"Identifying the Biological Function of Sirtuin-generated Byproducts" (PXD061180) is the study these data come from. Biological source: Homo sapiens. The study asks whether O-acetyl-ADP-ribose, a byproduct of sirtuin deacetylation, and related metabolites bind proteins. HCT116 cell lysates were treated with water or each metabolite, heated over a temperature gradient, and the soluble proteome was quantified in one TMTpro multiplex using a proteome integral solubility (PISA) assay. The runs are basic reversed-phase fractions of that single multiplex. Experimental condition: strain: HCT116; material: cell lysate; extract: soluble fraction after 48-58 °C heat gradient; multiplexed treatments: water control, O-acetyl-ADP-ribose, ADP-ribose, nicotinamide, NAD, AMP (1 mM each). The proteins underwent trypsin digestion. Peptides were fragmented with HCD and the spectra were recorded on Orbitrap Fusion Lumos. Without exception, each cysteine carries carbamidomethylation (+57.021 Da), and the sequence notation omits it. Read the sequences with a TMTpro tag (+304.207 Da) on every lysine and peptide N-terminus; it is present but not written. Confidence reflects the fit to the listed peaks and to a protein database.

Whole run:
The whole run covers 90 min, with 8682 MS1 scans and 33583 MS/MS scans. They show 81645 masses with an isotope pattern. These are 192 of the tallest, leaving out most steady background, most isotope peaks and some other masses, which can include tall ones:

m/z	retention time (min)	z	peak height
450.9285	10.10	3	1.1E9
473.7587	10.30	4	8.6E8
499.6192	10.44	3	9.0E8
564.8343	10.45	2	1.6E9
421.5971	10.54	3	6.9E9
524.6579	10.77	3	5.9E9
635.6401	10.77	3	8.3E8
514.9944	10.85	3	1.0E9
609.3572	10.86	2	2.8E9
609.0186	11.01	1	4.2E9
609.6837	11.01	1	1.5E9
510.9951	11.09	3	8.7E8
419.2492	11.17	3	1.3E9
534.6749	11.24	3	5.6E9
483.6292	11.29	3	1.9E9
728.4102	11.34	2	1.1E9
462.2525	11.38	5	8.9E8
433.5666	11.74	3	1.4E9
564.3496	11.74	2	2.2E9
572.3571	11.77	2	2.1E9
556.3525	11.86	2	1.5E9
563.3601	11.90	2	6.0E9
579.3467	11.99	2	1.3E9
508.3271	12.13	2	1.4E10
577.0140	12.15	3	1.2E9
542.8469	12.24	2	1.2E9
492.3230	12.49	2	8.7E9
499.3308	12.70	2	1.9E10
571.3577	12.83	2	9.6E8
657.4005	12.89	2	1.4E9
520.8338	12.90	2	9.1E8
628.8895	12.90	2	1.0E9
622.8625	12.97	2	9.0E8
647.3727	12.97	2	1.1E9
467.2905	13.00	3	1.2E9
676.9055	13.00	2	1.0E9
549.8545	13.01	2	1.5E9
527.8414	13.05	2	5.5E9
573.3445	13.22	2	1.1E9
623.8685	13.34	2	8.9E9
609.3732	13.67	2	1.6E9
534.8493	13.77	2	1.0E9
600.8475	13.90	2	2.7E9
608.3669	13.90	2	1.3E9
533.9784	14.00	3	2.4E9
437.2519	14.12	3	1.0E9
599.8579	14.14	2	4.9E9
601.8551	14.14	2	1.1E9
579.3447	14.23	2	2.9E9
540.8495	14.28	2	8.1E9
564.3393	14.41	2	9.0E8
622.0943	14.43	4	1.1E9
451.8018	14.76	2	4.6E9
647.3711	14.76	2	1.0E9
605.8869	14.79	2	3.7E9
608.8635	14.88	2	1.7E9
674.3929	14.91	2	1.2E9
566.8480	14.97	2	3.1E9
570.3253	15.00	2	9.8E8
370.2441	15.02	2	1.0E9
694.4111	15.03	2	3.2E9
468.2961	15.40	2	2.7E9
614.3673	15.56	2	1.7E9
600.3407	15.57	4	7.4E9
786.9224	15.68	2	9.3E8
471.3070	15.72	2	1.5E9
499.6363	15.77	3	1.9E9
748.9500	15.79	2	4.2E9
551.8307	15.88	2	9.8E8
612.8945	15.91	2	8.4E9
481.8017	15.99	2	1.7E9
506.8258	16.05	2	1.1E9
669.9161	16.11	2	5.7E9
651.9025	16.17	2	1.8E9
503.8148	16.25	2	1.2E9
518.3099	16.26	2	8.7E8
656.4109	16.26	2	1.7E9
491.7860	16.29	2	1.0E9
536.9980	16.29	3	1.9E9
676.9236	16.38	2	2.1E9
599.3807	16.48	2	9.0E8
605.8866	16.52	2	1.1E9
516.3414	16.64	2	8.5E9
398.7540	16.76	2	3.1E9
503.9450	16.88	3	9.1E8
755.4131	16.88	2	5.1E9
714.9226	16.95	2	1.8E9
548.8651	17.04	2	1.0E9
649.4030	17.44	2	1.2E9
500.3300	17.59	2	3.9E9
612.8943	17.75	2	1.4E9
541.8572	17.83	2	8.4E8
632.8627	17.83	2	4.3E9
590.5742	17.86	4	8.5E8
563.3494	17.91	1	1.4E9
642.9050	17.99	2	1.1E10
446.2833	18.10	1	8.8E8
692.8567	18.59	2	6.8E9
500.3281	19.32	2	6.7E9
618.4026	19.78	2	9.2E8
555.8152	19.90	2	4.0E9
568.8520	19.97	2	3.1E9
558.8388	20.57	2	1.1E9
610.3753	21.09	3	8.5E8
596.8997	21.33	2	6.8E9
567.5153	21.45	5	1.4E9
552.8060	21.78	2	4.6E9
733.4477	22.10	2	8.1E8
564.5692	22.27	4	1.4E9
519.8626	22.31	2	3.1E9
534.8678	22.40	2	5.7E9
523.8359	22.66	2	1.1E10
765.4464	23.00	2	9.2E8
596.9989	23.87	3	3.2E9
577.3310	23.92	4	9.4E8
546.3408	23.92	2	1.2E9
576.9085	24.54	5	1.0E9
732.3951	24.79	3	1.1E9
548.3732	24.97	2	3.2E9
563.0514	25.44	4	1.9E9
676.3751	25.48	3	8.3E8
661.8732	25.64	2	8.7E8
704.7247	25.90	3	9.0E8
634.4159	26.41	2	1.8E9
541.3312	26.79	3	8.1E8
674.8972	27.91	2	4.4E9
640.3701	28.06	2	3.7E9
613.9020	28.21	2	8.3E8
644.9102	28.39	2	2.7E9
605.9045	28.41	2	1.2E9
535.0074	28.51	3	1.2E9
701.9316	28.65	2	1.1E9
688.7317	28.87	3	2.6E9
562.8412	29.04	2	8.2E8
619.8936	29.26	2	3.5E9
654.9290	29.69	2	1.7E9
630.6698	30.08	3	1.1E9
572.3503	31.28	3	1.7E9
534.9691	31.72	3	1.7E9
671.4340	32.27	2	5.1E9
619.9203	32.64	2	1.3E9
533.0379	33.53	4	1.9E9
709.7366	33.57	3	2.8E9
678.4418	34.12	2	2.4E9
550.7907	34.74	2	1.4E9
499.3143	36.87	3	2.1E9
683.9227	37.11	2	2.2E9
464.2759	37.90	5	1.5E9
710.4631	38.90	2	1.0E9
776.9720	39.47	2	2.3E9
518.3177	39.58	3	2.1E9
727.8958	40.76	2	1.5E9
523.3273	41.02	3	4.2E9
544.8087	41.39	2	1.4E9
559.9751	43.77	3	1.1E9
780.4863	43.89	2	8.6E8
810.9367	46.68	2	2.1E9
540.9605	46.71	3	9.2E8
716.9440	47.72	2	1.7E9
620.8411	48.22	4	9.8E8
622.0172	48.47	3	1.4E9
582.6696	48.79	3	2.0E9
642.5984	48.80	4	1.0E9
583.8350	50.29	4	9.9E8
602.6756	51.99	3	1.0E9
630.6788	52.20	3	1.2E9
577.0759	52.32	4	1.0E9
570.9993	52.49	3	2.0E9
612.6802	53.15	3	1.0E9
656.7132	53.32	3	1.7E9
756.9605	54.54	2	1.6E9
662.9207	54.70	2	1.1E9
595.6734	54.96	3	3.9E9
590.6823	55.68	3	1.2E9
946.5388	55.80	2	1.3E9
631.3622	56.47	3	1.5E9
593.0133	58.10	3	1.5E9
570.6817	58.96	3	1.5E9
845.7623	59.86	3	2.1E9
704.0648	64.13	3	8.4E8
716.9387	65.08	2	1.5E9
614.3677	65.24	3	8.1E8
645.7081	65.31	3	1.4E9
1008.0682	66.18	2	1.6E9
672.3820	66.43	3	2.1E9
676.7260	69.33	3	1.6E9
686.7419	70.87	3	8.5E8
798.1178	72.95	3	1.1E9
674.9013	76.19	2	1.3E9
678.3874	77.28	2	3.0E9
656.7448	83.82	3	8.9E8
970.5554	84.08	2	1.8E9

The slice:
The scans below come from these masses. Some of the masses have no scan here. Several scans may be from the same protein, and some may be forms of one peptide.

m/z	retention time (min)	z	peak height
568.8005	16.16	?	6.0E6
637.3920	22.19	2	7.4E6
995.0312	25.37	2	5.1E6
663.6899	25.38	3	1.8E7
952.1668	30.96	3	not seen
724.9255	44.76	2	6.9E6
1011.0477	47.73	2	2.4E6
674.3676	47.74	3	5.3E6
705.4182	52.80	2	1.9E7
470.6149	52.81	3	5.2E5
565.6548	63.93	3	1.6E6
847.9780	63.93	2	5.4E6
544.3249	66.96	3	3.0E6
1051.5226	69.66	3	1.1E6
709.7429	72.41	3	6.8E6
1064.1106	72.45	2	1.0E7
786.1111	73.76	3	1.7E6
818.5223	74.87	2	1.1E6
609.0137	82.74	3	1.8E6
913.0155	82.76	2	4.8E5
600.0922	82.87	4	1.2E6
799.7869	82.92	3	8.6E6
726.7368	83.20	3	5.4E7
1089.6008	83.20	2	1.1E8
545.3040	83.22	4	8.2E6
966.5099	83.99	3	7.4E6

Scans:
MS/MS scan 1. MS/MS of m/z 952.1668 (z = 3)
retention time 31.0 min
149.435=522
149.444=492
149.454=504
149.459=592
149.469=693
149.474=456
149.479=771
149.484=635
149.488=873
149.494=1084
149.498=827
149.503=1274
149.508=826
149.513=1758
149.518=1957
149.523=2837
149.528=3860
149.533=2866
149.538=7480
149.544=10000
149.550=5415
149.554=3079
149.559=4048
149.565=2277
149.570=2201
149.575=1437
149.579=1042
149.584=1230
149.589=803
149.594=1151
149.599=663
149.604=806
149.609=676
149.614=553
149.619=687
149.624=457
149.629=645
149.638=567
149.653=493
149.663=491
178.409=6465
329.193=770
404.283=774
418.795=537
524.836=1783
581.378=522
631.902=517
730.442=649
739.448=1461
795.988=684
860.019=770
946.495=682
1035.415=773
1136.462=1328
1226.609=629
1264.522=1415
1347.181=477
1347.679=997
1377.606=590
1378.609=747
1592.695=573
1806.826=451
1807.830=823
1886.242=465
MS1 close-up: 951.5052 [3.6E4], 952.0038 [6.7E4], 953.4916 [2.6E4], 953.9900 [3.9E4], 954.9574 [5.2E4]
ID: VKPDLTSQIQTSCENSEGPR (prob. 99%)
Protein: Centrosome and spindle pole-associated protein 1 (CSPP1, Q1MSJ5)
Matched peaks:
149.435=522 [?]
149.444=492 [?]
149.454=504 [?]
149.459=592 [?]
149.469=693 [?]
149.474=456 [?]
149.479=771 [?]
149.484=635 [?]
149.488=873 [?]
149.494=1084 [?]
149.498=827 [?]
149.503=1274 [?]
149.508=826 [?]
149.513=1758 [?]
149.518=1957 [?]
149.523=2837 [?]
149.528=3860 [?]
149.533=2866 [?]
149.538=7480 [?]
149.544=10000 [?]
149.550=5415 [?]
149.554=3079 [?]
149.559=4048 [?]
149.565=2277 [?]
149.570=2201 [?]
149.575=1437 [?]
149.579=1042 [?]
149.584=1230 [?]
149.589=803 [?]
149.594=1151 [?]
149.599=663 [?]
149.604=806 [?]
149.609=676 [?]
149.614=553 [?]
149.619=687 [?]
149.624=457 [?]
149.629=645 [?]
149.638=567 [?]
149.653=493 [?]
149.663=491 [?]
178.409=6465 [?]
329.193=770 [y3]
404.283=774 [b1]
418.795=537 [b2^2]
524.836=1783 [b4^2]
581.378=522 [b5^2]
631.902=517 [b6^2]
730.442=649 [b8-H2O^2]
739.448=1461 [b8^2]
795.988=684 [b9^2]
860.019=770 [b10^2]
946.495=682 [p-NH3^3]
1035.415=773 [y9]
1136.462=1328 [y10]
1226.609=629 [?]
1264.522=1415 [y11]
1347.181=477 [?]
1347.679=997 [?]
1377.606=590 [y12]
1378.609=747 [y12 13C]
1592.695=573 [y14]
1806.826=451 [y16]
1807.830=823 [y16 13C]
1886.242=465 [?]

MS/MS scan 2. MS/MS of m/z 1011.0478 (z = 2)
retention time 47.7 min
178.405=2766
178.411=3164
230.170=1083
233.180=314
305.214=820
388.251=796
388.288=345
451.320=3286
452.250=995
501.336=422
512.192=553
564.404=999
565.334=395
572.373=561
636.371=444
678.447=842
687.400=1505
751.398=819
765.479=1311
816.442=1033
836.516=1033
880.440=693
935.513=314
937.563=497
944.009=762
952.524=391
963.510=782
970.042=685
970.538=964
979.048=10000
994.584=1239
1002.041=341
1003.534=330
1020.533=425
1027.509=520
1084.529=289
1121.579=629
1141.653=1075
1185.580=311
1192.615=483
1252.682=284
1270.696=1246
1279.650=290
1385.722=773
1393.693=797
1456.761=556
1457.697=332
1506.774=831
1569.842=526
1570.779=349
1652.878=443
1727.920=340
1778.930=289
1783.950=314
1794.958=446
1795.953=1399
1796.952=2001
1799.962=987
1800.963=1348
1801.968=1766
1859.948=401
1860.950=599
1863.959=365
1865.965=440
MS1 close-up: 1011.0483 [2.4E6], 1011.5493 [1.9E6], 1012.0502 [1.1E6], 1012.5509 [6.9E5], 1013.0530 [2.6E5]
ID: M[Oxidation]LADEFGTASNIK (prob. 99%)
Protein: Eukaryotic peptide chain release factor subunit 1 (ETF1, P62495)
Matched peaks:
178.405=2766 [?]
178.411=3164 [?]
230.170=1083 [?]
233.180=314 [?]
305.214=820 [tag ion]
388.251=796 [?]
388.288=345 [?]
451.320=3286 [y1]
452.250=995 [b1]
501.336=422 [b2-CH4SO]
512.192=553 [?]
564.404=999 [y2]
565.334=395 [b2]
572.373=561 [b3-CH4SO]
636.371=444 [b3]
678.447=842 [y3]
687.400=1505 [b4-CH4SO]
751.398=819 [b4]
765.479=1311 [y4]
816.442=1033 [b5-CH4SO]
836.516=1033 [y5]
880.440=693 [b5]
935.513=314 [?]
937.563=497 [y6]
944.009=762 [?]
952.524=391 [?]
963.510=782 [b6-CH4SO]
970.042=685 [?]
970.538=964 [?]
979.048=10000 [p-CH4SO^2]
994.584=1239 [y7]
1002.041=341 [p-H2O^2]
1003.534=330 [?]
1020.533=425 [b7-CH4SO]
1027.509=520 [b6]
1084.529=289 [b7]
1121.579=629 [b8-CH4SO]
1141.653=1075 [y8]
1185.580=311 [b8]
1192.615=483 [b9-CH4SO]
1252.682=284 [y9-H2O]
1270.696=1246 [y9]
1279.650=290 [b10-CH4SO]
1385.722=773 [y10]
1393.693=797 [b11-CH4SO]
1456.761=556 [y11]
1457.697=332 [b11]
1506.774=831 [b12-CH4SO]
1569.842=526 [y12]
1570.779=349 [b12]
1652.878=443 [?]
1727.920=340 [?]
1778.930=289 [?]
1783.950=314 [?]
1794.958=446 [?]
1795.953=1399 [?]
1796.952=2001 [?]
1799.962=987 [?]
1800.963=1348 [?]
1801.968=1766 [?]
1859.948=401 [?]
1860.950=599 [?]
1863.959=365 [?]
1865.965=440 [?]

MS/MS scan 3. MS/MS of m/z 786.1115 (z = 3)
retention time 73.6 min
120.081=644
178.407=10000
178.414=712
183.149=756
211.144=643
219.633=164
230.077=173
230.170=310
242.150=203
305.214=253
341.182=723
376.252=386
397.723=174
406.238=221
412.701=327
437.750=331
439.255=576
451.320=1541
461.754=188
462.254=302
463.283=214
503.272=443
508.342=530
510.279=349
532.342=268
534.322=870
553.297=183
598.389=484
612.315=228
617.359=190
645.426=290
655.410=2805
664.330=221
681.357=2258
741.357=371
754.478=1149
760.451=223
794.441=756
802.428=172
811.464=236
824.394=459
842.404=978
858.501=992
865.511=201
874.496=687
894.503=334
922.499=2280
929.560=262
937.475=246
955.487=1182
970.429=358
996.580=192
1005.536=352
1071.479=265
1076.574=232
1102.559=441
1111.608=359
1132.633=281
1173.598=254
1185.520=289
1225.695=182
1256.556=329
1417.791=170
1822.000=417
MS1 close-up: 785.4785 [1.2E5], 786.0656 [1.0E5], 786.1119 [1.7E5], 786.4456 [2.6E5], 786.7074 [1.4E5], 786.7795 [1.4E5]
ID: ASAM[Oxidation]LQPLLDNQVGFK (prob. 99%)
Protein: Proteasome subunit beta type-1 (PSMB1, P20618)
Matched peaks:
120.081=644 [immonium F]
178.407=10000 [?]
178.414=712 [?]
183.149=756 [?]
211.144=643 [?]
219.633=164 [?]
230.077=173 [?]
230.170=310 [?]
242.150=203 [?]
305.214=253 [tag ion]
341.182=723 [?]
376.252=386 [b1]
397.723=174 [?]
406.238=221 [?]
412.701=327 [?]
437.750=331 [?]
439.255=576 [PLLD internal]
451.320=1541 [y1]
461.754=188 [?]
462.254=302 [?]
463.283=214 [b2]
503.272=443 [?]
508.342=530 [?]
510.279=349 [?]
532.342=268 [?]
534.322=870 [b3]
553.297=183 [PLLDN internal]
598.389=484 [y2]
612.315=228 [?]
617.359=190 [b4-CH4SO]
645.426=290 [?]
655.410=2805 [y3]
664.330=221 [?]
681.357=2258 [b4]
741.357=371 [?]
754.478=1149 [y4]
760.451=223 [?]
794.441=756 [b5]
802.428=172 [?]
811.464=236 [?]
824.394=459 [?]
842.404=978 [?]
858.501=992 [b6-CH4SO]
865.511=201 [y5-NH3]
874.496=687 [?]
894.503=334 [a6]
922.499=2280 [b6]
929.560=262 [?]
937.475=246 [?]
955.487=1182 [?]
970.429=358 [?]
996.580=192 [y6]
1005.536=352 [?]
1071.479=265 [?]
1076.574=232 [?]
1102.559=441 [?]
1111.608=359 [y7]
1132.633=281 [b8]
1173.598=254 [?]
1185.520=289 [?]
1225.695=182 [?]
1256.556=329 [?]
1417.791=170 [y10-NH3]
1822.000=417 [?]

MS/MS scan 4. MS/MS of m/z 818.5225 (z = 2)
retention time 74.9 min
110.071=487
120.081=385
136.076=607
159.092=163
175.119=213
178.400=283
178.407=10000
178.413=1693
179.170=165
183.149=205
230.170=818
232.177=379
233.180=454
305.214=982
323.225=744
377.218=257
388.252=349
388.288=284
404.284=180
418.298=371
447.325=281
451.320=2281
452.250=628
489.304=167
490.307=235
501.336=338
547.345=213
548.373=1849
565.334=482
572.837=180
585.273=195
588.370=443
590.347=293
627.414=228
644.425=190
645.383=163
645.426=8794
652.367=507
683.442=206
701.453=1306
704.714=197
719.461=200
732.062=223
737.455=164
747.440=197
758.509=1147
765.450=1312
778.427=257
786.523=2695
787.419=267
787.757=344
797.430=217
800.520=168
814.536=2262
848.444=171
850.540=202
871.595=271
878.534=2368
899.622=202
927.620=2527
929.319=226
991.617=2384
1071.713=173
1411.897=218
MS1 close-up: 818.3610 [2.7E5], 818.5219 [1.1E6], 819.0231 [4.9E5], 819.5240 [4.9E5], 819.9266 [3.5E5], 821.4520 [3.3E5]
ID: M[Oxidation]ISLIIPPK (prob. 99%)
Protein: Eukaryotic peptide chain release factor subunit 1 (ETF1, P62495)
Matched peaks:
110.071=487 [?]
120.081=385 [?]
136.076=607 [?]
159.092=163 [?]
175.119=213 [?]
178.400=283 [?]
178.407=10000 [?]
178.413=1693 [?]
179.170=165 [?]
183.149=205 [?]
230.170=818 [?]
232.177=379 [?]
233.180=454 [?]
305.214=982 [tag ion]
323.225=744 [?]
377.218=257 [?]
388.252=349 [?]
388.288=284 [?]
404.284=180 [?]
418.298=371 [?]
447.325=281 [?]
451.320=2281 [y1]
452.250=628 [b1]
489.304=167 [?]
490.307=235 [?]
501.336=338 [b2-CH4SO]
547.345=213 [?]
548.373=1849 [y2]
565.334=482 [b2]
572.837=180 [?]
585.273=195 [?]
588.370=443 [b3-CH4SO]
590.347=293 [?]
627.414=228 [y3-H2O]
644.425=190 [?]
645.383=163 [?]
645.426=8794 [y3]
652.367=507 [b3]
683.442=206 [?]
701.453=1306 [b4-CH4SO]
704.714=197 [?]
719.461=200 [?]
732.062=223 [?]
737.455=164 [a4]
747.440=197 [b4-H2O]
758.509=1147 [y4]
765.450=1312 [b4]
778.427=257 [?]
786.523=2695 [p-CH4SO^2]
787.419=267 [?]
787.757=344 [?]
797.430=217 [?]
800.520=168 [?]
814.536=2262 [b5-CH4SO]
848.444=171 [?]
850.540=202 [a5]
871.595=271 [y5]
878.534=2368 [b5]
899.622=202 [?]
927.620=2527 [b6-CH4SO]
929.319=226 [?]
991.617=2384 [b6]
1071.713=173 [y7]
1411.897=218 [?]

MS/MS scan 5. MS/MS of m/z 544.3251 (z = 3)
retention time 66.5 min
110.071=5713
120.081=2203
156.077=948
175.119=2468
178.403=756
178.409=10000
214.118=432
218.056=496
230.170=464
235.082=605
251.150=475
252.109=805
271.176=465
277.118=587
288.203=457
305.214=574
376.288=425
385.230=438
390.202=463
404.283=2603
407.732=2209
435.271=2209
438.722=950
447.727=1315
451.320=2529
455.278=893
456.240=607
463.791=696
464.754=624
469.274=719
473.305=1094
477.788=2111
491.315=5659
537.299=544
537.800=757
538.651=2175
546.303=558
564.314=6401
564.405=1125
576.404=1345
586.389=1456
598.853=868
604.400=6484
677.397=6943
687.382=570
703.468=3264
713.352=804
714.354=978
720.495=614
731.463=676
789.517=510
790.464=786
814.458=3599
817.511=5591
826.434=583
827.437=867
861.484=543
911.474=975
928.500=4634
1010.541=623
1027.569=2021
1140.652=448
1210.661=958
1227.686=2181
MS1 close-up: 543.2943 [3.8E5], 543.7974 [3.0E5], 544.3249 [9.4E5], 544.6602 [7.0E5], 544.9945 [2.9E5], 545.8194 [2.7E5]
ID: VSIVNHLEFLR (prob. 99%)
Protein: E3 ubiquitin-protein ligase HUWE1 (HUWE1, Q7Z6Z7)
Matched peaks:
110.071=5713 [immonium H]
120.081=2203 [immonium F]
156.077=948 [?]
175.119=2468 [y1]
178.403=756 [?]
178.409=10000 [?]
214.118=432 [VN internal]
218.056=496 [?]
230.170=464 [?]
235.082=605 [?]
251.150=475 [HL internal]
252.109=805 [NH internal]
271.176=465 [y2-NH3]
277.118=587 [EF internal]
288.203=457 [y2]
305.214=574 [tag ion]
376.288=425 [a1]
385.230=438 [?]
390.202=463 [LEF internal]
404.283=2603 [b1]
407.732=2209 [y6^2]
435.271=2209 [y3]
438.722=950 [?]
447.727=1315 [?]
451.320=2529 [?]
455.278=893 [?]
456.240=607 [y7-NH3^2]
463.791=696 [?]
464.754=624 [y7^2]
469.274=719 [b6-NH3^2]
473.305=1094 [b2-H2O]
477.788=2111 [b6^2]
491.315=5659 [b2]
537.299=544 [?]
537.800=757 [?]
538.651=2175 [p-NH3^3]
546.303=558 [y4-H2O]
564.314=6401 [y4]
564.405=1125 [?]
576.404=1345 [a3]
586.389=1456 [b3-H2O]
598.853=868 [b8^2]
604.400=6484 [b3]
677.397=6943 [y5]
687.382=570 [?]
703.468=3264 [b4]
713.352=804 [?]
714.354=978 [?]
720.495=614 [?]
731.463=676 [?]
789.517=510 [a5]
790.464=786 [?]
814.458=3599 [y6]
817.511=5591 [b5]
826.434=583 [?]
827.437=867 [?]
861.484=543 [?]
911.474=975 [y7-NH3]
928.500=4634 [y7]
1010.541=623 [y8-NH3]
1027.569=2021 [y8]
1140.652=448 [y9]
1210.661=958 [y10-NH3]
1227.686=2181 [y10]

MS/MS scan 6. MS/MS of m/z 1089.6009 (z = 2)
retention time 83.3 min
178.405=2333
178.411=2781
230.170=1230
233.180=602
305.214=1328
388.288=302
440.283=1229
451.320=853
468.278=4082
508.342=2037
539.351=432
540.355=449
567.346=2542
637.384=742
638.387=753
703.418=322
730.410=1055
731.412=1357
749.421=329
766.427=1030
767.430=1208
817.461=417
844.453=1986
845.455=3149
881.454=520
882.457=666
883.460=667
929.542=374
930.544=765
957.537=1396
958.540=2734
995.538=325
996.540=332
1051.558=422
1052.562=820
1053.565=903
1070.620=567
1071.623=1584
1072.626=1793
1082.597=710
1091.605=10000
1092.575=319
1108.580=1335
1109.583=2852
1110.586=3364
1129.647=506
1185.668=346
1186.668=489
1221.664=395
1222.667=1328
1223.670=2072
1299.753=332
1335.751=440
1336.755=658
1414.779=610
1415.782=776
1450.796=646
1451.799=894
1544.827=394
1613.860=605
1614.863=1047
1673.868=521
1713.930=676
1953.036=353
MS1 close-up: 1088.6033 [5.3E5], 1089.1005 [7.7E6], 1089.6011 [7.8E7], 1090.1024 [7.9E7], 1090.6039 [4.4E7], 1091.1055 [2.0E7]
ID: YVYNIIGGLDEEGK (prob. 99%)
Protein: Proteasome subunit beta type-1 (PSMB1, P20618)
Matched peaks:
178.405=2333 [?]
178.411=2781 [?]
230.170=1230 [?]
233.180=602 [?]
305.214=1328 [tag ion]
388.288=302 [?]
440.283=1229 [a1]
451.320=853 [y1]
468.278=4082 [b1]
508.342=2037 [y2]
539.351=432 [a2]
540.355=449 [?]
567.346=2542 [b2]
637.384=742 [y3]
638.387=753 [?]
703.418=322 [?]
730.410=1055 [b3]
731.412=1357 [?]
749.421=329 [?]
766.427=1030 [y4]
767.430=1208 [?]
817.461=417 [?]
844.453=1986 [b4]
845.455=3149 [?]
881.454=520 [y5]
882.457=666 [?]
883.460=667 [?]
929.542=374 [a5]
930.544=765 [?]
957.537=1396 [b5]
958.540=2734 [?]
995.538=325 [?]
996.540=332 [?]
1051.558=422 [y7]
1052.562=820 [?]
1053.565=903 [?]
1070.620=567 [b6]
1071.623=1584 [?]
1072.626=1793 [?]
1082.597=710 [?]
1091.605=10000 [?]
1092.575=319 [?]
1108.580=1335 [y8]
1109.583=2852 [?]
1110.586=3364 [?]
1129.647=506 [?]
1185.668=346 [?]
1186.668=489 [?]
1221.664=395 [y9]
1222.667=1328 [?]
1223.670=2072 [?]
1299.753=332 [?]
1335.751=440 [?]
1336.755=658 [?]
1414.779=610 [?]
1415.782=776 [?]
1450.796=646 [?]
1451.799=894 [?]
1544.827=394 [?]
1613.860=605 [?]
1614.863=1047 [?]
1673.868=521 [?]
1713.930=676 [?]
1953.036=353 [?]

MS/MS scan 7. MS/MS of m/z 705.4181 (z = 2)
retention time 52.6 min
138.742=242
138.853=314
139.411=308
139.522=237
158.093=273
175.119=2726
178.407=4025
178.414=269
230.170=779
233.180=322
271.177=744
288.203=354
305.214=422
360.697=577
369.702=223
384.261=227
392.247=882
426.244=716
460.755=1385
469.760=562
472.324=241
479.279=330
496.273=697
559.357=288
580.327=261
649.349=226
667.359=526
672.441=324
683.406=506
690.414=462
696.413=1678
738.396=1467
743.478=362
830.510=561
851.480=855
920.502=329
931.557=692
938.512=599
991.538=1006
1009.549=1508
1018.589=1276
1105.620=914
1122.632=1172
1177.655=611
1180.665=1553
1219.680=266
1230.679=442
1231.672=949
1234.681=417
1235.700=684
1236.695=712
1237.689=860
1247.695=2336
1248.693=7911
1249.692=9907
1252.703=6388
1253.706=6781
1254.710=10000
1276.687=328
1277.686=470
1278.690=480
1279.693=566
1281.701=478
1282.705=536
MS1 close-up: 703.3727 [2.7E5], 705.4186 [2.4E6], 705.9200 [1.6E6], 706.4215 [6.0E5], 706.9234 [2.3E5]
ID: SSTSALSAILR (prob. 99%)
Protein: E3 ubiquitin-protein ligase HUWE1 (HUWE1, Q7Z6Z7)
Matched peaks:
138.742=242 [?]
138.853=314 [?]
139.411=308 [?]
139.522=237 [?]
158.093=273 [y1-NH3]
175.119=2726 [y1]
178.407=4025 [?]
178.414=269 [?]
230.170=779 [?]
233.180=322 [?]
271.177=744 [y2-NH3]
288.203=354 [y2]
305.214=422 [tag ion]
360.697=577 [?]
369.702=223 [?]
384.261=227 [y3-NH3]
392.247=882 [b1]
426.244=716 [?]
460.755=1385 [?]
469.760=562 [?]
472.324=241 [y4]
479.279=330 [b2]
496.273=697 [?]
559.357=288 [y5]
580.327=261 [b3]
649.349=226 [b4-H2O]
667.359=526 [b4]
672.441=324 [y6]
683.406=506 [?]
690.414=462 [?]
696.413=1678 [p-H2O^2]
738.396=1467 [b5]
743.478=362 [y7]
830.510=561 [y8]
851.480=855 [b6]
920.502=329 [b7-H2O]
931.557=692 [y9]
938.512=599 [b7]
991.538=1006 [b8-H2O]
1009.549=1508 [b8]
1018.589=1276 [y10]
1105.620=914 [?]
1122.632=1172 [b9]
1177.655=611 [?]
1180.665=1553 [?]
1219.680=266 [?]
1230.679=442 [?]
1231.672=949 [?]
1234.681=417 [?]
1235.700=684 [?]
1236.695=712 [?]
1237.689=860 [?]
1247.695=2336 [?]
1248.693=7911 [?]
1249.692=9907 [?]
1252.703=6388 [?]
1253.706=6781 [?]
1254.710=10000 [?]
1276.687=328 [?]
1277.686=470 [?]
1278.690=480 [?]
1279.693=566 [?]
1281.701=478 [?]
1282.705=536 [?]

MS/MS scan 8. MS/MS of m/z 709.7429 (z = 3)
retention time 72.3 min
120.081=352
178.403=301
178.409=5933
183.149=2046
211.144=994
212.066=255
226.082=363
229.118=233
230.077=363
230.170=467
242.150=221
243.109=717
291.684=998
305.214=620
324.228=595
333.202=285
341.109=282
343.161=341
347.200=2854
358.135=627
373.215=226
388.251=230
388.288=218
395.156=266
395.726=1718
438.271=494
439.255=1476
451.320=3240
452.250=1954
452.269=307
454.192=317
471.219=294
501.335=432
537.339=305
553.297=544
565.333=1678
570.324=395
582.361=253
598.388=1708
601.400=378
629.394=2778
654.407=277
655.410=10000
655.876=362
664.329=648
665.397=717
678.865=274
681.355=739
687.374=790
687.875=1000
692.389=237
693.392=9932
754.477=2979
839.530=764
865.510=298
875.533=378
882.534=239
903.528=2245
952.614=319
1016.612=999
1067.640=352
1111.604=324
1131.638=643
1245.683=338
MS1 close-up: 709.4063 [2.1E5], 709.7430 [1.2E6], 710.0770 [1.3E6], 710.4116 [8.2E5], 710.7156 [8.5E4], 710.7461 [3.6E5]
Compared with scan 3, this peptide measures about 229.11 Da lighter. Shared peaks include that scan's y1, y2, y3, y4 and y7. Moved by the same mass: that scan's b4 to 452.25 (b1 here), b5 to 565.33 (b2 here), b6 to 693.39 (b3 here), b8 to 903.53 (b5 here).
ID: M[Oxidation]LQPLLDNQVGFK (prob. 99%)
Protein: Proteasome subunit beta type-1 (PSMB1, P20618)
Matched peaks:
120.081=352 [immonium F]
178.403=301 [?]
178.409=5933 [?]
183.149=2046 [PL-CO internal]
211.144=994 [PL internal]
212.066=255 [?]
226.082=363 [?]
229.118=233 [LD internal]
230.077=363 [DN internal]
230.170=467 [?]
242.150=221 [LQ internal]
243.109=717 [NQ internal]
291.684=998 [?]
305.214=620 [tag ion]
324.228=595 [PLL internal]
333.202=285 [?]
341.109=282 [?]
343.161=341 [LDN internal]
347.200=2854 [?]
358.135=627 [DNQ internal]
373.215=226 [?]
388.251=230 [?]
388.288=218 [?]
395.156=266 [?]
395.726=1718 [?]
438.271=494 [?]
439.255=1476 [PLLD internal]
451.320=3240 [y1]
452.250=1954 [b1]
452.269=307 [?]
454.192=317 [?]
471.219=294 [LDNQ internal]
501.335=432 [b2-CH4SO]
537.339=305 [a2]
553.297=544 [PLLDN internal]
565.333=1678 [b2]
570.324=395 [?]
582.361=253 [?]
598.388=1708 [y2]
601.400=378 [?]
629.394=2778 [b3-CH4SO]
654.407=277 [?]
655.410=10000 [y3]
655.876=362 [?]
664.329=648 [?]
665.397=717 [a3]
678.865=274 [?]
681.355=739 [PLLDNQ internal]
687.374=790 [?]
687.875=1000 [?]
692.389=237 [?]
693.392=9932 [b3]
754.477=2979 [y4]
839.530=764 [b5-CH4SO]
865.510=298 [y5-NH3]
875.533=378 [a5]
882.534=239 [y5]
903.528=2245 [b5]
952.614=319 [b6-CH4SO]
1016.612=999 [b6]
1067.640=352 [b7-CH4SO]
1111.604=324 [y7]
1131.638=643 [b7]
1245.683=338 [b8]

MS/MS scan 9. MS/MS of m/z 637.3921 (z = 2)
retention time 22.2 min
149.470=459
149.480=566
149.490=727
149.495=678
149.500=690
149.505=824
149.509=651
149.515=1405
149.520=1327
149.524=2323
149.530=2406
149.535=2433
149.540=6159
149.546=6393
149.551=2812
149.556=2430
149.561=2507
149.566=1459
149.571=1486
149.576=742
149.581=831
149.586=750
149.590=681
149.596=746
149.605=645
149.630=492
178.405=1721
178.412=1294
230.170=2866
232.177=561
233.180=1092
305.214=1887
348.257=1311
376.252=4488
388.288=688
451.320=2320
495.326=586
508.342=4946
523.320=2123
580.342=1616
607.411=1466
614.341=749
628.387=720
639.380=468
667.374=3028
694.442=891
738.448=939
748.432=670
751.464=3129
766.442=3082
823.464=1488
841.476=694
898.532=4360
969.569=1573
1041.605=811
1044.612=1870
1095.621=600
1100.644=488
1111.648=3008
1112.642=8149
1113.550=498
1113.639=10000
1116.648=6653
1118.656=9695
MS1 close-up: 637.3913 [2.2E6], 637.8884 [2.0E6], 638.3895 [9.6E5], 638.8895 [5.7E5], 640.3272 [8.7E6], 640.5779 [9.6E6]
ID: AGSFVGK (prob. 45%); AGFSVGK (prob. 35%); another sequence or form (prob. 20%)
Protein: Protocadherin Fat 4 (FAT4, Q6V0I7), if the peptide is right
Matched peaks for the first candidate:
149.470=459 [?]
149.480=566 [?]
149.490=727 [?]
149.495=678 [?]
149.500=690 [?]
149.505=824 [?]
149.509=651 [?]
149.515=1405 [?]
149.520=1327 [?]
149.524=2323 [?]
149.530=2406 [?]
149.535=2433 [?]
149.540=6159 [?]
149.546=6393 [?]
149.551=2812 [?]
149.556=2430 [?]
149.561=2507 [?]
149.566=1459 [?]
149.571=1486 [?]
149.576=742 [?]
149.581=831 [?]
149.586=750 [?]
149.590=681 [?]
149.596=746 [?]
149.605=645 [?]
149.630=492 [?]
178.405=1721 [?]
178.412=1294 [?]
230.170=2866 [?]
232.177=561 [?]
233.180=1092 [?]
305.214=1887 [tag ion]
348.257=1311 [a1]
376.252=4488 [b1]
388.288=688 [?]
451.320=2320 [y1]
495.326=586 [?]
508.342=4946 [y2]
523.320=2123 [?]
580.342=1616 [?]
607.411=1466 [y3]
614.341=749 [?]
628.387=720 [p-H2O^2]
639.380=468 [a4]
667.374=3028 [b4]
694.442=891 [?]
738.448=939 [a5]
748.432=670 [b5-H2O]
751.464=3129 [?]
766.442=3082 [b5]
823.464=1488 [b6]
841.476=694 [?]
898.532=4360 [y6]
969.569=1573 [?]
1041.605=811 [?]
1044.612=1870 [?]
1095.621=600 [?]
1100.644=488 [?]
1111.648=3008 [?]
1112.642=8149 [?]
1113.550=498 [?]
1113.639=10000 [?]
1116.648=6653 [?]
1118.656=9695 [?]

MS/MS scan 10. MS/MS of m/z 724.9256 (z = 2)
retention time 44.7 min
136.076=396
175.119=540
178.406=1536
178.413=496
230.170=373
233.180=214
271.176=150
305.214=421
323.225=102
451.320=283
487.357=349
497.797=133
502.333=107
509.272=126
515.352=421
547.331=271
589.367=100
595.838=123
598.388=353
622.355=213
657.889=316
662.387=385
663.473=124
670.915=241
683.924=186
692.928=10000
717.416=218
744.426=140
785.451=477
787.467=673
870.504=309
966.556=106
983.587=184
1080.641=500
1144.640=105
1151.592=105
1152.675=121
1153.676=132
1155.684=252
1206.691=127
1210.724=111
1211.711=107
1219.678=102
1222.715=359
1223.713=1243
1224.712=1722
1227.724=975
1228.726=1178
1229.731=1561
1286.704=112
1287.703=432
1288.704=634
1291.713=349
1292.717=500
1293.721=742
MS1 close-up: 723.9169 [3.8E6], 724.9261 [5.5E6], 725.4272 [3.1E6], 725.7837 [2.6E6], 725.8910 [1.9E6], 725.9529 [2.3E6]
ID: PLM[Oxidation]PTSTILR (prob. 70%); another sequence or form (prob. 30%)
Protein: E3 ubiquitin-protein ligase HUWE1 (HUWE1, Q7Z6Z7), if the peptide is right
Matched peaks:
136.076=396 [?]
175.119=540 [y1]
178.406=1536 [?]
178.413=496 [?]
230.170=373 [?]
233.180=214 [?]
271.176=150 [y2-NH3]
305.214=421 [tag ion]
323.225=102 [?]
451.320=283 [?]
487.357=349 [a2]
497.797=133 [?]
502.333=107 [y4]
509.272=126 [?]
515.352=421 [b2]
547.331=271 [?]
589.367=100 [y5]
595.838=123 [?]
598.388=353 [b3-CH4SO]
622.355=213 [?]
657.889=316 [?]
662.387=385 [b3]
663.473=124 [?]
670.915=241 [?]
683.924=186 [?]
692.928=10000 [p-CH4SO^2]
717.416=218 [?]
744.426=140 [?]
785.451=477 [?]
787.467=673 [y7]
870.504=309 [y8-CH4SO]
966.556=106 [?]
983.587=184 [y9-CH4SO]
1080.641=500 [?]
1144.640=105 [?]
1151.592=105 [?]
1152.675=121 [?]
1153.676=132 [?]
1155.684=252 [?]
1206.691=127 [?]
1210.724=111 [?]
1211.711=107 [?]
1219.678=102 [?]
1222.715=359 [?]
1223.713=1243 [?]
1224.712=1722 [?]
1227.724=975 [?]
1228.726=1178 [?]
1229.731=1561 [?]
1286.704=112 [?]
1287.703=432 [?]
1288.704=634 [?]
1291.713=349 [?]
1292.717=500 [?]
1293.721=742 [?]

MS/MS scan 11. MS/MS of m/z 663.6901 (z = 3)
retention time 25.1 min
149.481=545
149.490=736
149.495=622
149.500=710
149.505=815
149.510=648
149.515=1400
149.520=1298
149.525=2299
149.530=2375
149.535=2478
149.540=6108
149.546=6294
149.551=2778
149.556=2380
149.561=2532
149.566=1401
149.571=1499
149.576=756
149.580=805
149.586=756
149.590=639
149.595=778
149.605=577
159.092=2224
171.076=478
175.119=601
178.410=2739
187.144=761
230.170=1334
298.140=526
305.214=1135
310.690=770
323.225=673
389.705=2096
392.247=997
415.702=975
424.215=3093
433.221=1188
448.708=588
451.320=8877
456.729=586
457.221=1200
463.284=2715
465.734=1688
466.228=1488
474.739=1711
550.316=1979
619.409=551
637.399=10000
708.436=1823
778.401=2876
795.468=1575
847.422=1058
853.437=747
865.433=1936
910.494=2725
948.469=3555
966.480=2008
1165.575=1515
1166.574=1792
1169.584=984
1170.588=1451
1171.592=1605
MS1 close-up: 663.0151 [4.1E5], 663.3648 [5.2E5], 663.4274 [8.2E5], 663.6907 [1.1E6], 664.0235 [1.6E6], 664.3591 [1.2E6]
ID: SASNNSTIDSAWK (prob. 99%)
Protein: E3 ubiquitin-protein ligase HUWE1 (HUWE1, Q7Z6Z7)
Matched peaks:
149.481=545 [?]
149.490=736 [?]
149.495=622 [?]
149.500=710 [?]
149.505=815 [?]
149.510=648 [?]
149.515=1400 [?]
149.520=1298 [?]
149.525=2299 [?]
149.530=2375 [?]
149.535=2478 [?]
149.540=6108 [?]
149.546=6294 [?]
149.551=2778 [?]
149.556=2380 [?]
149.561=2532 [?]
149.566=1401 [?]
149.571=1499 [?]
149.576=756 [?]
149.580=805 [?]
149.586=756 [?]
149.590=639 [?]
149.595=778 [?]
149.605=577 [?]
159.092=2224 [immonium W]
171.076=478 [?]
175.119=601 [?]
178.410=2739 [?]
187.144=761 [?]
230.170=1334 [?]
298.140=526 [?]
305.214=1135 [tag ion]
310.690=770 [y2-NH3^2]
323.225=673 [?]
389.705=2096 [?]
392.247=997 [b1]
415.702=975 [?]
424.215=3093 [?]
433.221=1188 [?]
448.708=588 [?]
451.320=8877 [y1]
456.729=586 [?]
457.221=1200 [?]
463.284=2715 [b2]
465.734=1688 [?]
466.228=1488 [?]
474.739=1711 [?]
550.316=1979 [b3]
619.409=551 [?]
637.399=10000 [y2]
708.436=1823 [y3]
778.401=2876 [b5]
795.468=1575 [y4]
847.422=1058 [b6-H2O]
853.437=747 [?]
865.433=1936 [b6]
910.494=2725 [y5]
948.469=3555 [b7-H2O]
966.480=2008 [b7]
1165.575=1515 [?]
1166.574=1792 [?]
1169.584=984 [?]
1170.588=1451 [?]
1171.592=1605 [?]

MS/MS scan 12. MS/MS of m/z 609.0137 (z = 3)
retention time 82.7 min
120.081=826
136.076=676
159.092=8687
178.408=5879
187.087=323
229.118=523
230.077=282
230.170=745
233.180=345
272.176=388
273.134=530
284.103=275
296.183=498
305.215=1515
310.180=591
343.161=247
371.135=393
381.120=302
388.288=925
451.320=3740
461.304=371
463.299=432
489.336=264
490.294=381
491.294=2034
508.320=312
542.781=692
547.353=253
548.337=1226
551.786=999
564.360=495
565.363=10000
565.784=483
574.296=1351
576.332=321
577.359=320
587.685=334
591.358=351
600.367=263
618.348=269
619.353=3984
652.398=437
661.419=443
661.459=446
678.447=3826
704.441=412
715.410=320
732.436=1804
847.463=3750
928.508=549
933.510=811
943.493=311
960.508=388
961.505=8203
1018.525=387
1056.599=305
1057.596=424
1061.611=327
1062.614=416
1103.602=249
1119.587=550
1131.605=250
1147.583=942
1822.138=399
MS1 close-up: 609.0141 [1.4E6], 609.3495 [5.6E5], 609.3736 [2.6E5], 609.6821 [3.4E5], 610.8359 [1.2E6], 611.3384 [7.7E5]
ID: WQLDNWLNK (prob. 99%)
Protein: AF4/FMR2 family member 4 (AFF4, Q9UHB7)
Matched peaks:
120.081=826 [?]
136.076=676 [?]
159.092=8687 [immonium W]
178.408=5879 [?]
187.087=323 [?]
229.118=523 [LD internal]
230.077=282 [DN internal]
230.170=745 [?]
233.180=345 [?]
272.176=388 [?]
273.134=530 [?]
284.103=275 [?]
296.183=498 [?]
305.215=1515 [tag ion]
310.180=591 [?]
343.161=247 [LDN internal]
371.135=393 [?]
381.120=302 [?]
388.288=925 [?]
451.320=3740 [y1]
461.304=371 [?]
463.299=432 [a1]
489.336=264 [?]
490.294=381 [?]
491.294=2034 [b1]
508.320=312 [?]
542.781=692 [?]
547.353=253 [y2-H2O]
548.337=1226 [y2-NH3]
551.786=999 [?]
564.360=495 [?]
565.363=10000 [y2]
565.784=483 [?]
574.296=1351 [?]
576.332=321 [?]
577.359=320 [?]
587.685=334 [?]
591.358=351 [a2]
600.367=263 [?]
618.348=269 [?]
619.353=3984 [b2]
652.398=437 [?]
661.419=443 [y3-NH3]
661.459=446 [?]
678.447=3826 [y3]
704.441=412 [a3]
715.410=320 [b3-NH3]
732.436=1804 [b3]
847.463=3750 [b4]
928.508=549 [?]
933.510=811 [a5]
943.493=311 [b5-H2O]
960.508=388 [?]
961.505=8203 [b5]
1018.525=387 [?]
1056.599=305 [?]
1057.596=424 [?]
1061.611=327 [?]
1062.614=416 [?]
1103.602=249 [?]
1119.587=550 [a6]
1131.605=250 [?]
1147.583=942 [b6]
1822.138=399 [?]

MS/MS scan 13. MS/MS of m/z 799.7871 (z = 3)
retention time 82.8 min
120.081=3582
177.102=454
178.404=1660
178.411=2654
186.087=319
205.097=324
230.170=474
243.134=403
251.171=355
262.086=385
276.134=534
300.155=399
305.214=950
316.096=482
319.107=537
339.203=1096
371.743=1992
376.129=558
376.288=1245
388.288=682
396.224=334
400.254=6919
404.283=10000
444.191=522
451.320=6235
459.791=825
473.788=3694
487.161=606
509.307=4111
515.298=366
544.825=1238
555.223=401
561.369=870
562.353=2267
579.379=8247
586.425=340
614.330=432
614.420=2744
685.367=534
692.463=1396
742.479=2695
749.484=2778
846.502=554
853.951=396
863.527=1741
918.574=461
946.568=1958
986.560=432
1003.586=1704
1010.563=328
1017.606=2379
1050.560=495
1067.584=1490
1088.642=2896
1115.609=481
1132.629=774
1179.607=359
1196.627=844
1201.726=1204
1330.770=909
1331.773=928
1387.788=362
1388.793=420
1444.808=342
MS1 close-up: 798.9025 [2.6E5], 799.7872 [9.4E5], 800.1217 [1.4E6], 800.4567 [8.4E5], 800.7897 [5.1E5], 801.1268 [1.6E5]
ID: VPLQGFAALEGM[Oxidation]NGIQK (prob. 99%)
Protein: E3 ubiquitin-protein ligase HUWE1 (HUWE1, Q7Z6Z7)
Matched peaks:
120.081=3582 [immonium F]
177.102=454 [GF-CO internal]
178.404=1660 [?]
178.411=2654 [?]
186.087=319 [QG internal]
205.097=324 [GF internal]
230.170=474 [?]
243.134=403 [LE internal]
251.171=355 [?]
262.086=385 [M[Oxidation]N internal]
276.134=534 [GFA internal]
300.155=399 [LEG internal]
305.214=950 [tag ion]
316.096=482 [?]
319.107=537 [GM[Oxidation]N internal]
339.203=1096 [PLQ internal]
371.743=1992 [?]
376.129=558 [GM[Oxidation]NG internal]
376.288=1245 [a1]
388.288=682 [?]
396.224=334 [PLQG internal]
400.254=6919 [?]
404.283=10000 [b1]
444.191=522 [?]
451.320=6235 [y1]
459.791=825 [?]
473.788=3694 [?]
487.161=606 [?]
509.307=4111 [?]
515.298=366 [?]
544.825=1238 [?]
555.223=401 [?]
561.369=870 [y2-H2O]
562.353=2267 [y2-NH3]
579.379=8247 [y2]
586.425=340 [a3]
614.330=432 [PLQGFA internal]
614.420=2744 [b3]
685.367=534 [?]
692.463=1396 [y3]
742.479=2695 [b4]
749.484=2778 [y4]
846.502=554 [y5-NH3]
853.951=396 [?]
863.527=1741 [y5]
918.574=461 [a6]
946.568=1958 [b6]
986.560=432 [?]
1003.586=1704 [y7-CH4SO]
1010.563=328 [y6]
1017.606=2379 [b7]
1050.560=495 [y7-NH3]
1067.584=1490 [y7]
1088.642=2896 [b8]
1115.609=481 [?]
1132.629=774 [y8-CH4SO]
1179.607=359 [y8-NH3]
1196.627=844 [y8]
1201.726=1204 [b9]
1330.770=909 [b10]
1331.773=928 [b10 13C]
1387.788=362 [b11]
1388.793=420 [b11 13C]
1444.808=342 [?]

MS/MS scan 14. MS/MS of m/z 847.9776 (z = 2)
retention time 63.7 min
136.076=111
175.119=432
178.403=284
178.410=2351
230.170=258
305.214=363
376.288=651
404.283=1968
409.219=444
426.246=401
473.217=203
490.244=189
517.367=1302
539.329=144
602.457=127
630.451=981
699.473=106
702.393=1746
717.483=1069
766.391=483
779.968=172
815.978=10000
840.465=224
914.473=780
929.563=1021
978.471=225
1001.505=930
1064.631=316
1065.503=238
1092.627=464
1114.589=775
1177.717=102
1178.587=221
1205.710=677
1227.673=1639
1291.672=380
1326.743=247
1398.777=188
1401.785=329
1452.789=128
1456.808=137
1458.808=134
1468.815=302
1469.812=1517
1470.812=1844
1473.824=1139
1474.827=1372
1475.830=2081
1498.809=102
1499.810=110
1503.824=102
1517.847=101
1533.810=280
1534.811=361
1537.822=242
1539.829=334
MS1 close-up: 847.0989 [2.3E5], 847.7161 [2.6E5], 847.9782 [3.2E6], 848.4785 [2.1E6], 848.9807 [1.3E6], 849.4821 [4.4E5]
ID: VLLSPDYLPAM[Oxidation]R (prob. 99%)
Protein: E3 ubiquitin-protein ligase HUWE1 (HUWE1, Q7Z6Z7)
Matched peaks:
136.076=111 [immonium Y]
175.119=432 [y1]
178.403=284 [?]
178.410=2351 [?]
230.170=258 [?]
305.214=363 [tag ion]
376.288=651 [a1]
404.283=1968 [b1]
409.219=444 [?]
426.246=401 [y4-CH4SO]
473.217=203 [y4-NH3]
490.244=189 [y4]
517.367=1302 [b2]
539.329=144 [y5-CH4SO]
602.457=127 [a3]
630.451=981 [b3]
699.473=106 [b4-H2O]
702.393=1746 [y6-CH4SO]
717.483=1069 [b4]
766.391=483 [y6]
779.968=172 [?]
815.978=10000 [p-CH4SO^2]
840.465=224 [?]
914.473=780 [y8-CH4SO]
929.563=1021 [b6]
978.471=225 [y8]
1001.505=930 [y9-CH4SO]
1064.631=316 [a7]
1065.503=238 [y9]
1092.627=464 [b7]
1114.589=775 [y10-CH4SO]
1177.717=102 [a8]
1178.587=221 [y10]
1205.710=677 [b8]
1227.673=1639 [y11-CH4SO]
1291.672=380 [y11]
1326.743=247 [?]
1398.777=188 [?]
1401.785=329 [?]
1452.789=128 [?]
1456.808=137 [?]
1458.808=134 [?]
1468.815=302 [?]
1469.812=1517 [?]
1470.812=1844 [?]
1473.824=1139 [?]
1474.827=1372 [?]
1475.830=2081 [?]
1498.809=102 [?]
1499.810=110 [?]
1503.824=102 [?]
1517.847=101 [?]
1533.810=280 [?]
1534.811=361 [?]
1537.822=242 [?]
1539.829=334 [?]

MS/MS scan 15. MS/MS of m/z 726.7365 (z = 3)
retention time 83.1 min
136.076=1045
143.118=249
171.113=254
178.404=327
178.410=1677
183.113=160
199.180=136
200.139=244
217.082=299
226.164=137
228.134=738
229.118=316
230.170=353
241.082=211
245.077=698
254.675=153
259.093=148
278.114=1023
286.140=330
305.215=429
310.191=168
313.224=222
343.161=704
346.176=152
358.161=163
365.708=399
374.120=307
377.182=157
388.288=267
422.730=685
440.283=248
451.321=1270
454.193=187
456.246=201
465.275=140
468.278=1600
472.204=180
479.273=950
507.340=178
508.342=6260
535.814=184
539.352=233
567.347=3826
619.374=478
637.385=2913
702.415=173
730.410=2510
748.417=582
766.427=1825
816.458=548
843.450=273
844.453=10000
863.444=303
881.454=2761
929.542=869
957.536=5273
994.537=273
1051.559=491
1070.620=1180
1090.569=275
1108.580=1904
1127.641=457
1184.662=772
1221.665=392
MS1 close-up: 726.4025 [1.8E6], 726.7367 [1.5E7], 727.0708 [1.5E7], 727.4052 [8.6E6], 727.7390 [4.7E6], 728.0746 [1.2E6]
The same neutral mass as scan 6, at another charge and at about the same time. The peaks in common include that scan's y1, y2, y3, y4, y5, y7, y8 and y9.
ID: YVYNIIGGLDEEGK (prob. 99%)
Protein: Proteasome subunit beta type-1 (PSMB1, P20618)
Matched peaks:
136.076=1045 [immonium Y]
143.118=249 [IG-CO internal]
171.113=254 [IG internal]
178.404=327 [?]
178.410=1677 [?]
183.113=160 [?]
199.180=136 [?]
200.139=244 [NI-CO internal]
217.082=299 [DE-CO internal]
226.164=137 [y1^2]
228.134=738 [NI internal]
229.118=316 [LD internal]
230.170=353 [?]
241.082=211 [EE-H2O internal]
245.077=698 [DE internal]
254.675=153 [y2^2]
259.093=148 [EE internal]
278.114=1023 [YN internal]
286.140=330 [GLD internal]
305.215=429 [tag ion]
310.191=168 [y3-H2O^2]
313.224=222 [?]
343.161=704 [GGLD internal]
346.176=152 [?]
358.161=163 [LDE internal]
365.708=399 [?]
374.120=307 [DEE internal]
377.182=157 [VYN internal]
388.288=267 [?]
422.730=685 [?]
440.283=248 [a1]
451.321=1270 [y1]
454.193=187 [?]
456.246=201 [?]
465.275=140 [?]
468.278=1600 [b1]
472.204=180 [?]
479.273=950 [?]
507.340=178 [?]
508.342=6260 [y2]
535.814=184 [?]
539.352=233 [a2]
567.347=3826 [b2]
619.374=478 [y3-H2O]
637.385=2913 [y3]
702.415=173 [a3]
730.410=2510 [b3]
748.417=582 [y4-H2O]
766.427=1825 [y4]
816.458=548 [a4]
843.450=273 [?]
844.453=10000 [b4]
863.444=303 [y5-H2O]
881.454=2761 [y5]
929.542=869 [a5]
957.536=5273 [b5]
994.537=273 [y6]
1051.559=491 [y7]
1070.620=1180 [b6]
1090.569=275 [y8-H2O]
1108.580=1904 [y8]
1127.641=457 [b7]
1184.662=772 [b8]
1221.665=392 [y9]

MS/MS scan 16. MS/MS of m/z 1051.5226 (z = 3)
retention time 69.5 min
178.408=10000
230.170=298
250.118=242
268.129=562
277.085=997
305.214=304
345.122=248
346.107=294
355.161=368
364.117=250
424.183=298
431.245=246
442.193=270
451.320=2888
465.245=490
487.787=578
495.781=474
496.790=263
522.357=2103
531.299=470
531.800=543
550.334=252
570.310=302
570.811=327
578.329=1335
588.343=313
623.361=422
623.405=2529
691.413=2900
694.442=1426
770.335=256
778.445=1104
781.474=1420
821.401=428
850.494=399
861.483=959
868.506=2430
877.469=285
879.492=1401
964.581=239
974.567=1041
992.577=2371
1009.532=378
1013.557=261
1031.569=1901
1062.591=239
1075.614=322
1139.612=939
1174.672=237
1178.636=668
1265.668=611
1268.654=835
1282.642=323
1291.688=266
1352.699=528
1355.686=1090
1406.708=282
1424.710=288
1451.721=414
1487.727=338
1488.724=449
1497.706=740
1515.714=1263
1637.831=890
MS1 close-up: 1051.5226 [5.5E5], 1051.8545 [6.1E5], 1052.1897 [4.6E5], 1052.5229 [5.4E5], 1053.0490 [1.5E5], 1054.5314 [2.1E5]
ID: CIISTIM[Oxidation]ESCPSTSSFYSSATAK (prob. 99%)
Protein: E3 ubiquitin-protein ligase HUWE1 (HUWE1, Q7Z6Z7)
Matched peaks:
178.408=10000 [?]
230.170=298 [?]
250.118=242 [?]
268.129=562 [?]
277.085=997 [M[Oxidation]E internal]
305.214=304 [tag ion]
345.122=248 [SCP internal]
346.107=294 [M[Oxidation]ES-H2O internal]
355.161=368 [?]
364.117=250 [M[Oxidation]ES internal]
424.183=298 [?]
431.245=246 [?]
442.193=270 [?]
451.320=2888 [y1]
465.245=490 [b1]
487.787=578 [?]
495.781=474 [?]
496.790=263 [?]
522.357=2103 [y2]
531.299=470 [?]
531.800=543 [?]
550.334=252 [a2]
570.310=302 [?]
570.811=327 [?]
578.329=1335 [b2]
588.343=313 [?]
623.361=422 [?]
623.405=2529 [y3]
691.413=2900 [b3]
694.442=1426 [y4]
770.335=256 [?]
778.445=1104 [b4]
781.474=1420 [y5]
821.401=428 [?]
850.494=399 [y6-H2O]
861.483=959 [b5-H2O]
868.506=2430 [y6]
877.469=285 [?]
879.492=1401 [b5]
964.581=239 [a6]
974.567=1041 [b6-H2O]
992.577=2371 [b6]
1009.532=378 [?]
1013.557=261 [y7-H2O]
1031.569=1901 [y7]
1062.591=239 [?]
1075.614=322 [b7-CH4SO]
1139.612=939 [b7]
1174.672=237 [?]
1178.636=668 [y8]
1265.668=611 [y9]
1268.654=835 [b8]
1282.642=323 [?]
1291.688=266 [b9-CH4SO]
1352.699=528 [y10]
1355.686=1090 [b9]
1406.708=282 [?]
1424.710=288 [?]
1451.721=414 [b10-CH4SO]
1487.727=338 [a10]
1488.724=449 [a10 13C]
1497.706=740 [b10-H2O]
1515.714=1263 [b10]
1637.831=890 [y13]

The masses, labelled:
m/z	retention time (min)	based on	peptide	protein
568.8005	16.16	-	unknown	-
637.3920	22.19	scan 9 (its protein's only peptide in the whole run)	AGSFVGK (only a guess)	FAT4, if the peptide is right (rests on one peptide)
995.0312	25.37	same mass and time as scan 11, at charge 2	SASNNSTIDSAWK	HUWE1
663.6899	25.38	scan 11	SASNNSTIDSAWK	HUWE1
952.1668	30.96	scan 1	VKPDLTSQIQTSCENSEGPR	CSPP1
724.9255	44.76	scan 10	PLM[Oxidation]PTSTILR (uncertain)	HUWE1, if the peptide is right
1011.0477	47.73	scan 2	M[Oxidation]LADEFGTASNIK	ETF1
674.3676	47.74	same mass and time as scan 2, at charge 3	M[Oxidation]LADEFGTASNIK	ETF1
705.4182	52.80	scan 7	SSTSALSAILR	HUWE1
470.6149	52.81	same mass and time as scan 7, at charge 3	SSTSALSAILR	HUWE1
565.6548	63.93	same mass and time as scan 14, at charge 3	VLLSPDYLPAM[Oxidation]R	HUWE1
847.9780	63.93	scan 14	VLLSPDYLPAM[Oxidation]R	HUWE1
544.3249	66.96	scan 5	VSIVNHLEFLR	HUWE1
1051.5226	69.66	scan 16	CIISTIM[Oxidation]ESCPSTSSFYSSATAK	HUWE1
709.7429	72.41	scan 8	M[Oxidation]LQPLLDNQVGFK	PSMB1
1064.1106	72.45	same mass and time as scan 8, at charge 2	M[Oxidation]LQPLLDNQVGFK	PSMB1
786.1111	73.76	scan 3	ASAM[Oxidation]LQPLLDNQVGFK	PSMB1
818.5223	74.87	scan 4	M[Oxidation]ISLIIPPK	ETF1
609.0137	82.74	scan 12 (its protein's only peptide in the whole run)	WQLDNWLNK	AFF4 (rests on one peptide)
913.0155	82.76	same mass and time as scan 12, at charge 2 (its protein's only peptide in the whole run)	WQLDNWLNK	AFF4 (rests on one peptide)
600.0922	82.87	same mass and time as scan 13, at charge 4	VPLQGFAALEGM[Oxidation]NGIQK	HUWE1
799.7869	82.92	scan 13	VPLQGFAALEGM[Oxidation]NGIQK	HUWE1
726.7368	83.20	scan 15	YVYNIIGGLDEEGK	PSMB1
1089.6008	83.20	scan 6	YVYNIIGGLDEEGK	PSMB1
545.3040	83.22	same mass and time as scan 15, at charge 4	YVYNIIGGLDEEGK	PSMB1
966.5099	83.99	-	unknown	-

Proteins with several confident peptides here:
- Scans 2 and 4: 2 peptides of Eukaryotic peptide chain release factor subunit 1 (ETF1, P62495). These scans cover residues 34-42 and 51-63 of its 437 residues.
- Scans 3, 6, 8 and 15: 3 peptides of Proteasome subunit beta type-1 (PSMB1, P20618). These scans cover residues 133-146 and 169-184 of its 241 residues.
- Scans 5, 7, 11, 13, 14 and 16: 6 peptides of E3 ubiquitin-protein ligase HUWE1 (HUWE1, Q7Z6Z7). These scans cover residues 633-644, 1631-1643, 2181-2203, 2672-2682, 3116-3126 and 4306-4322 of its 4374 residues. Scan 10 may belong here too.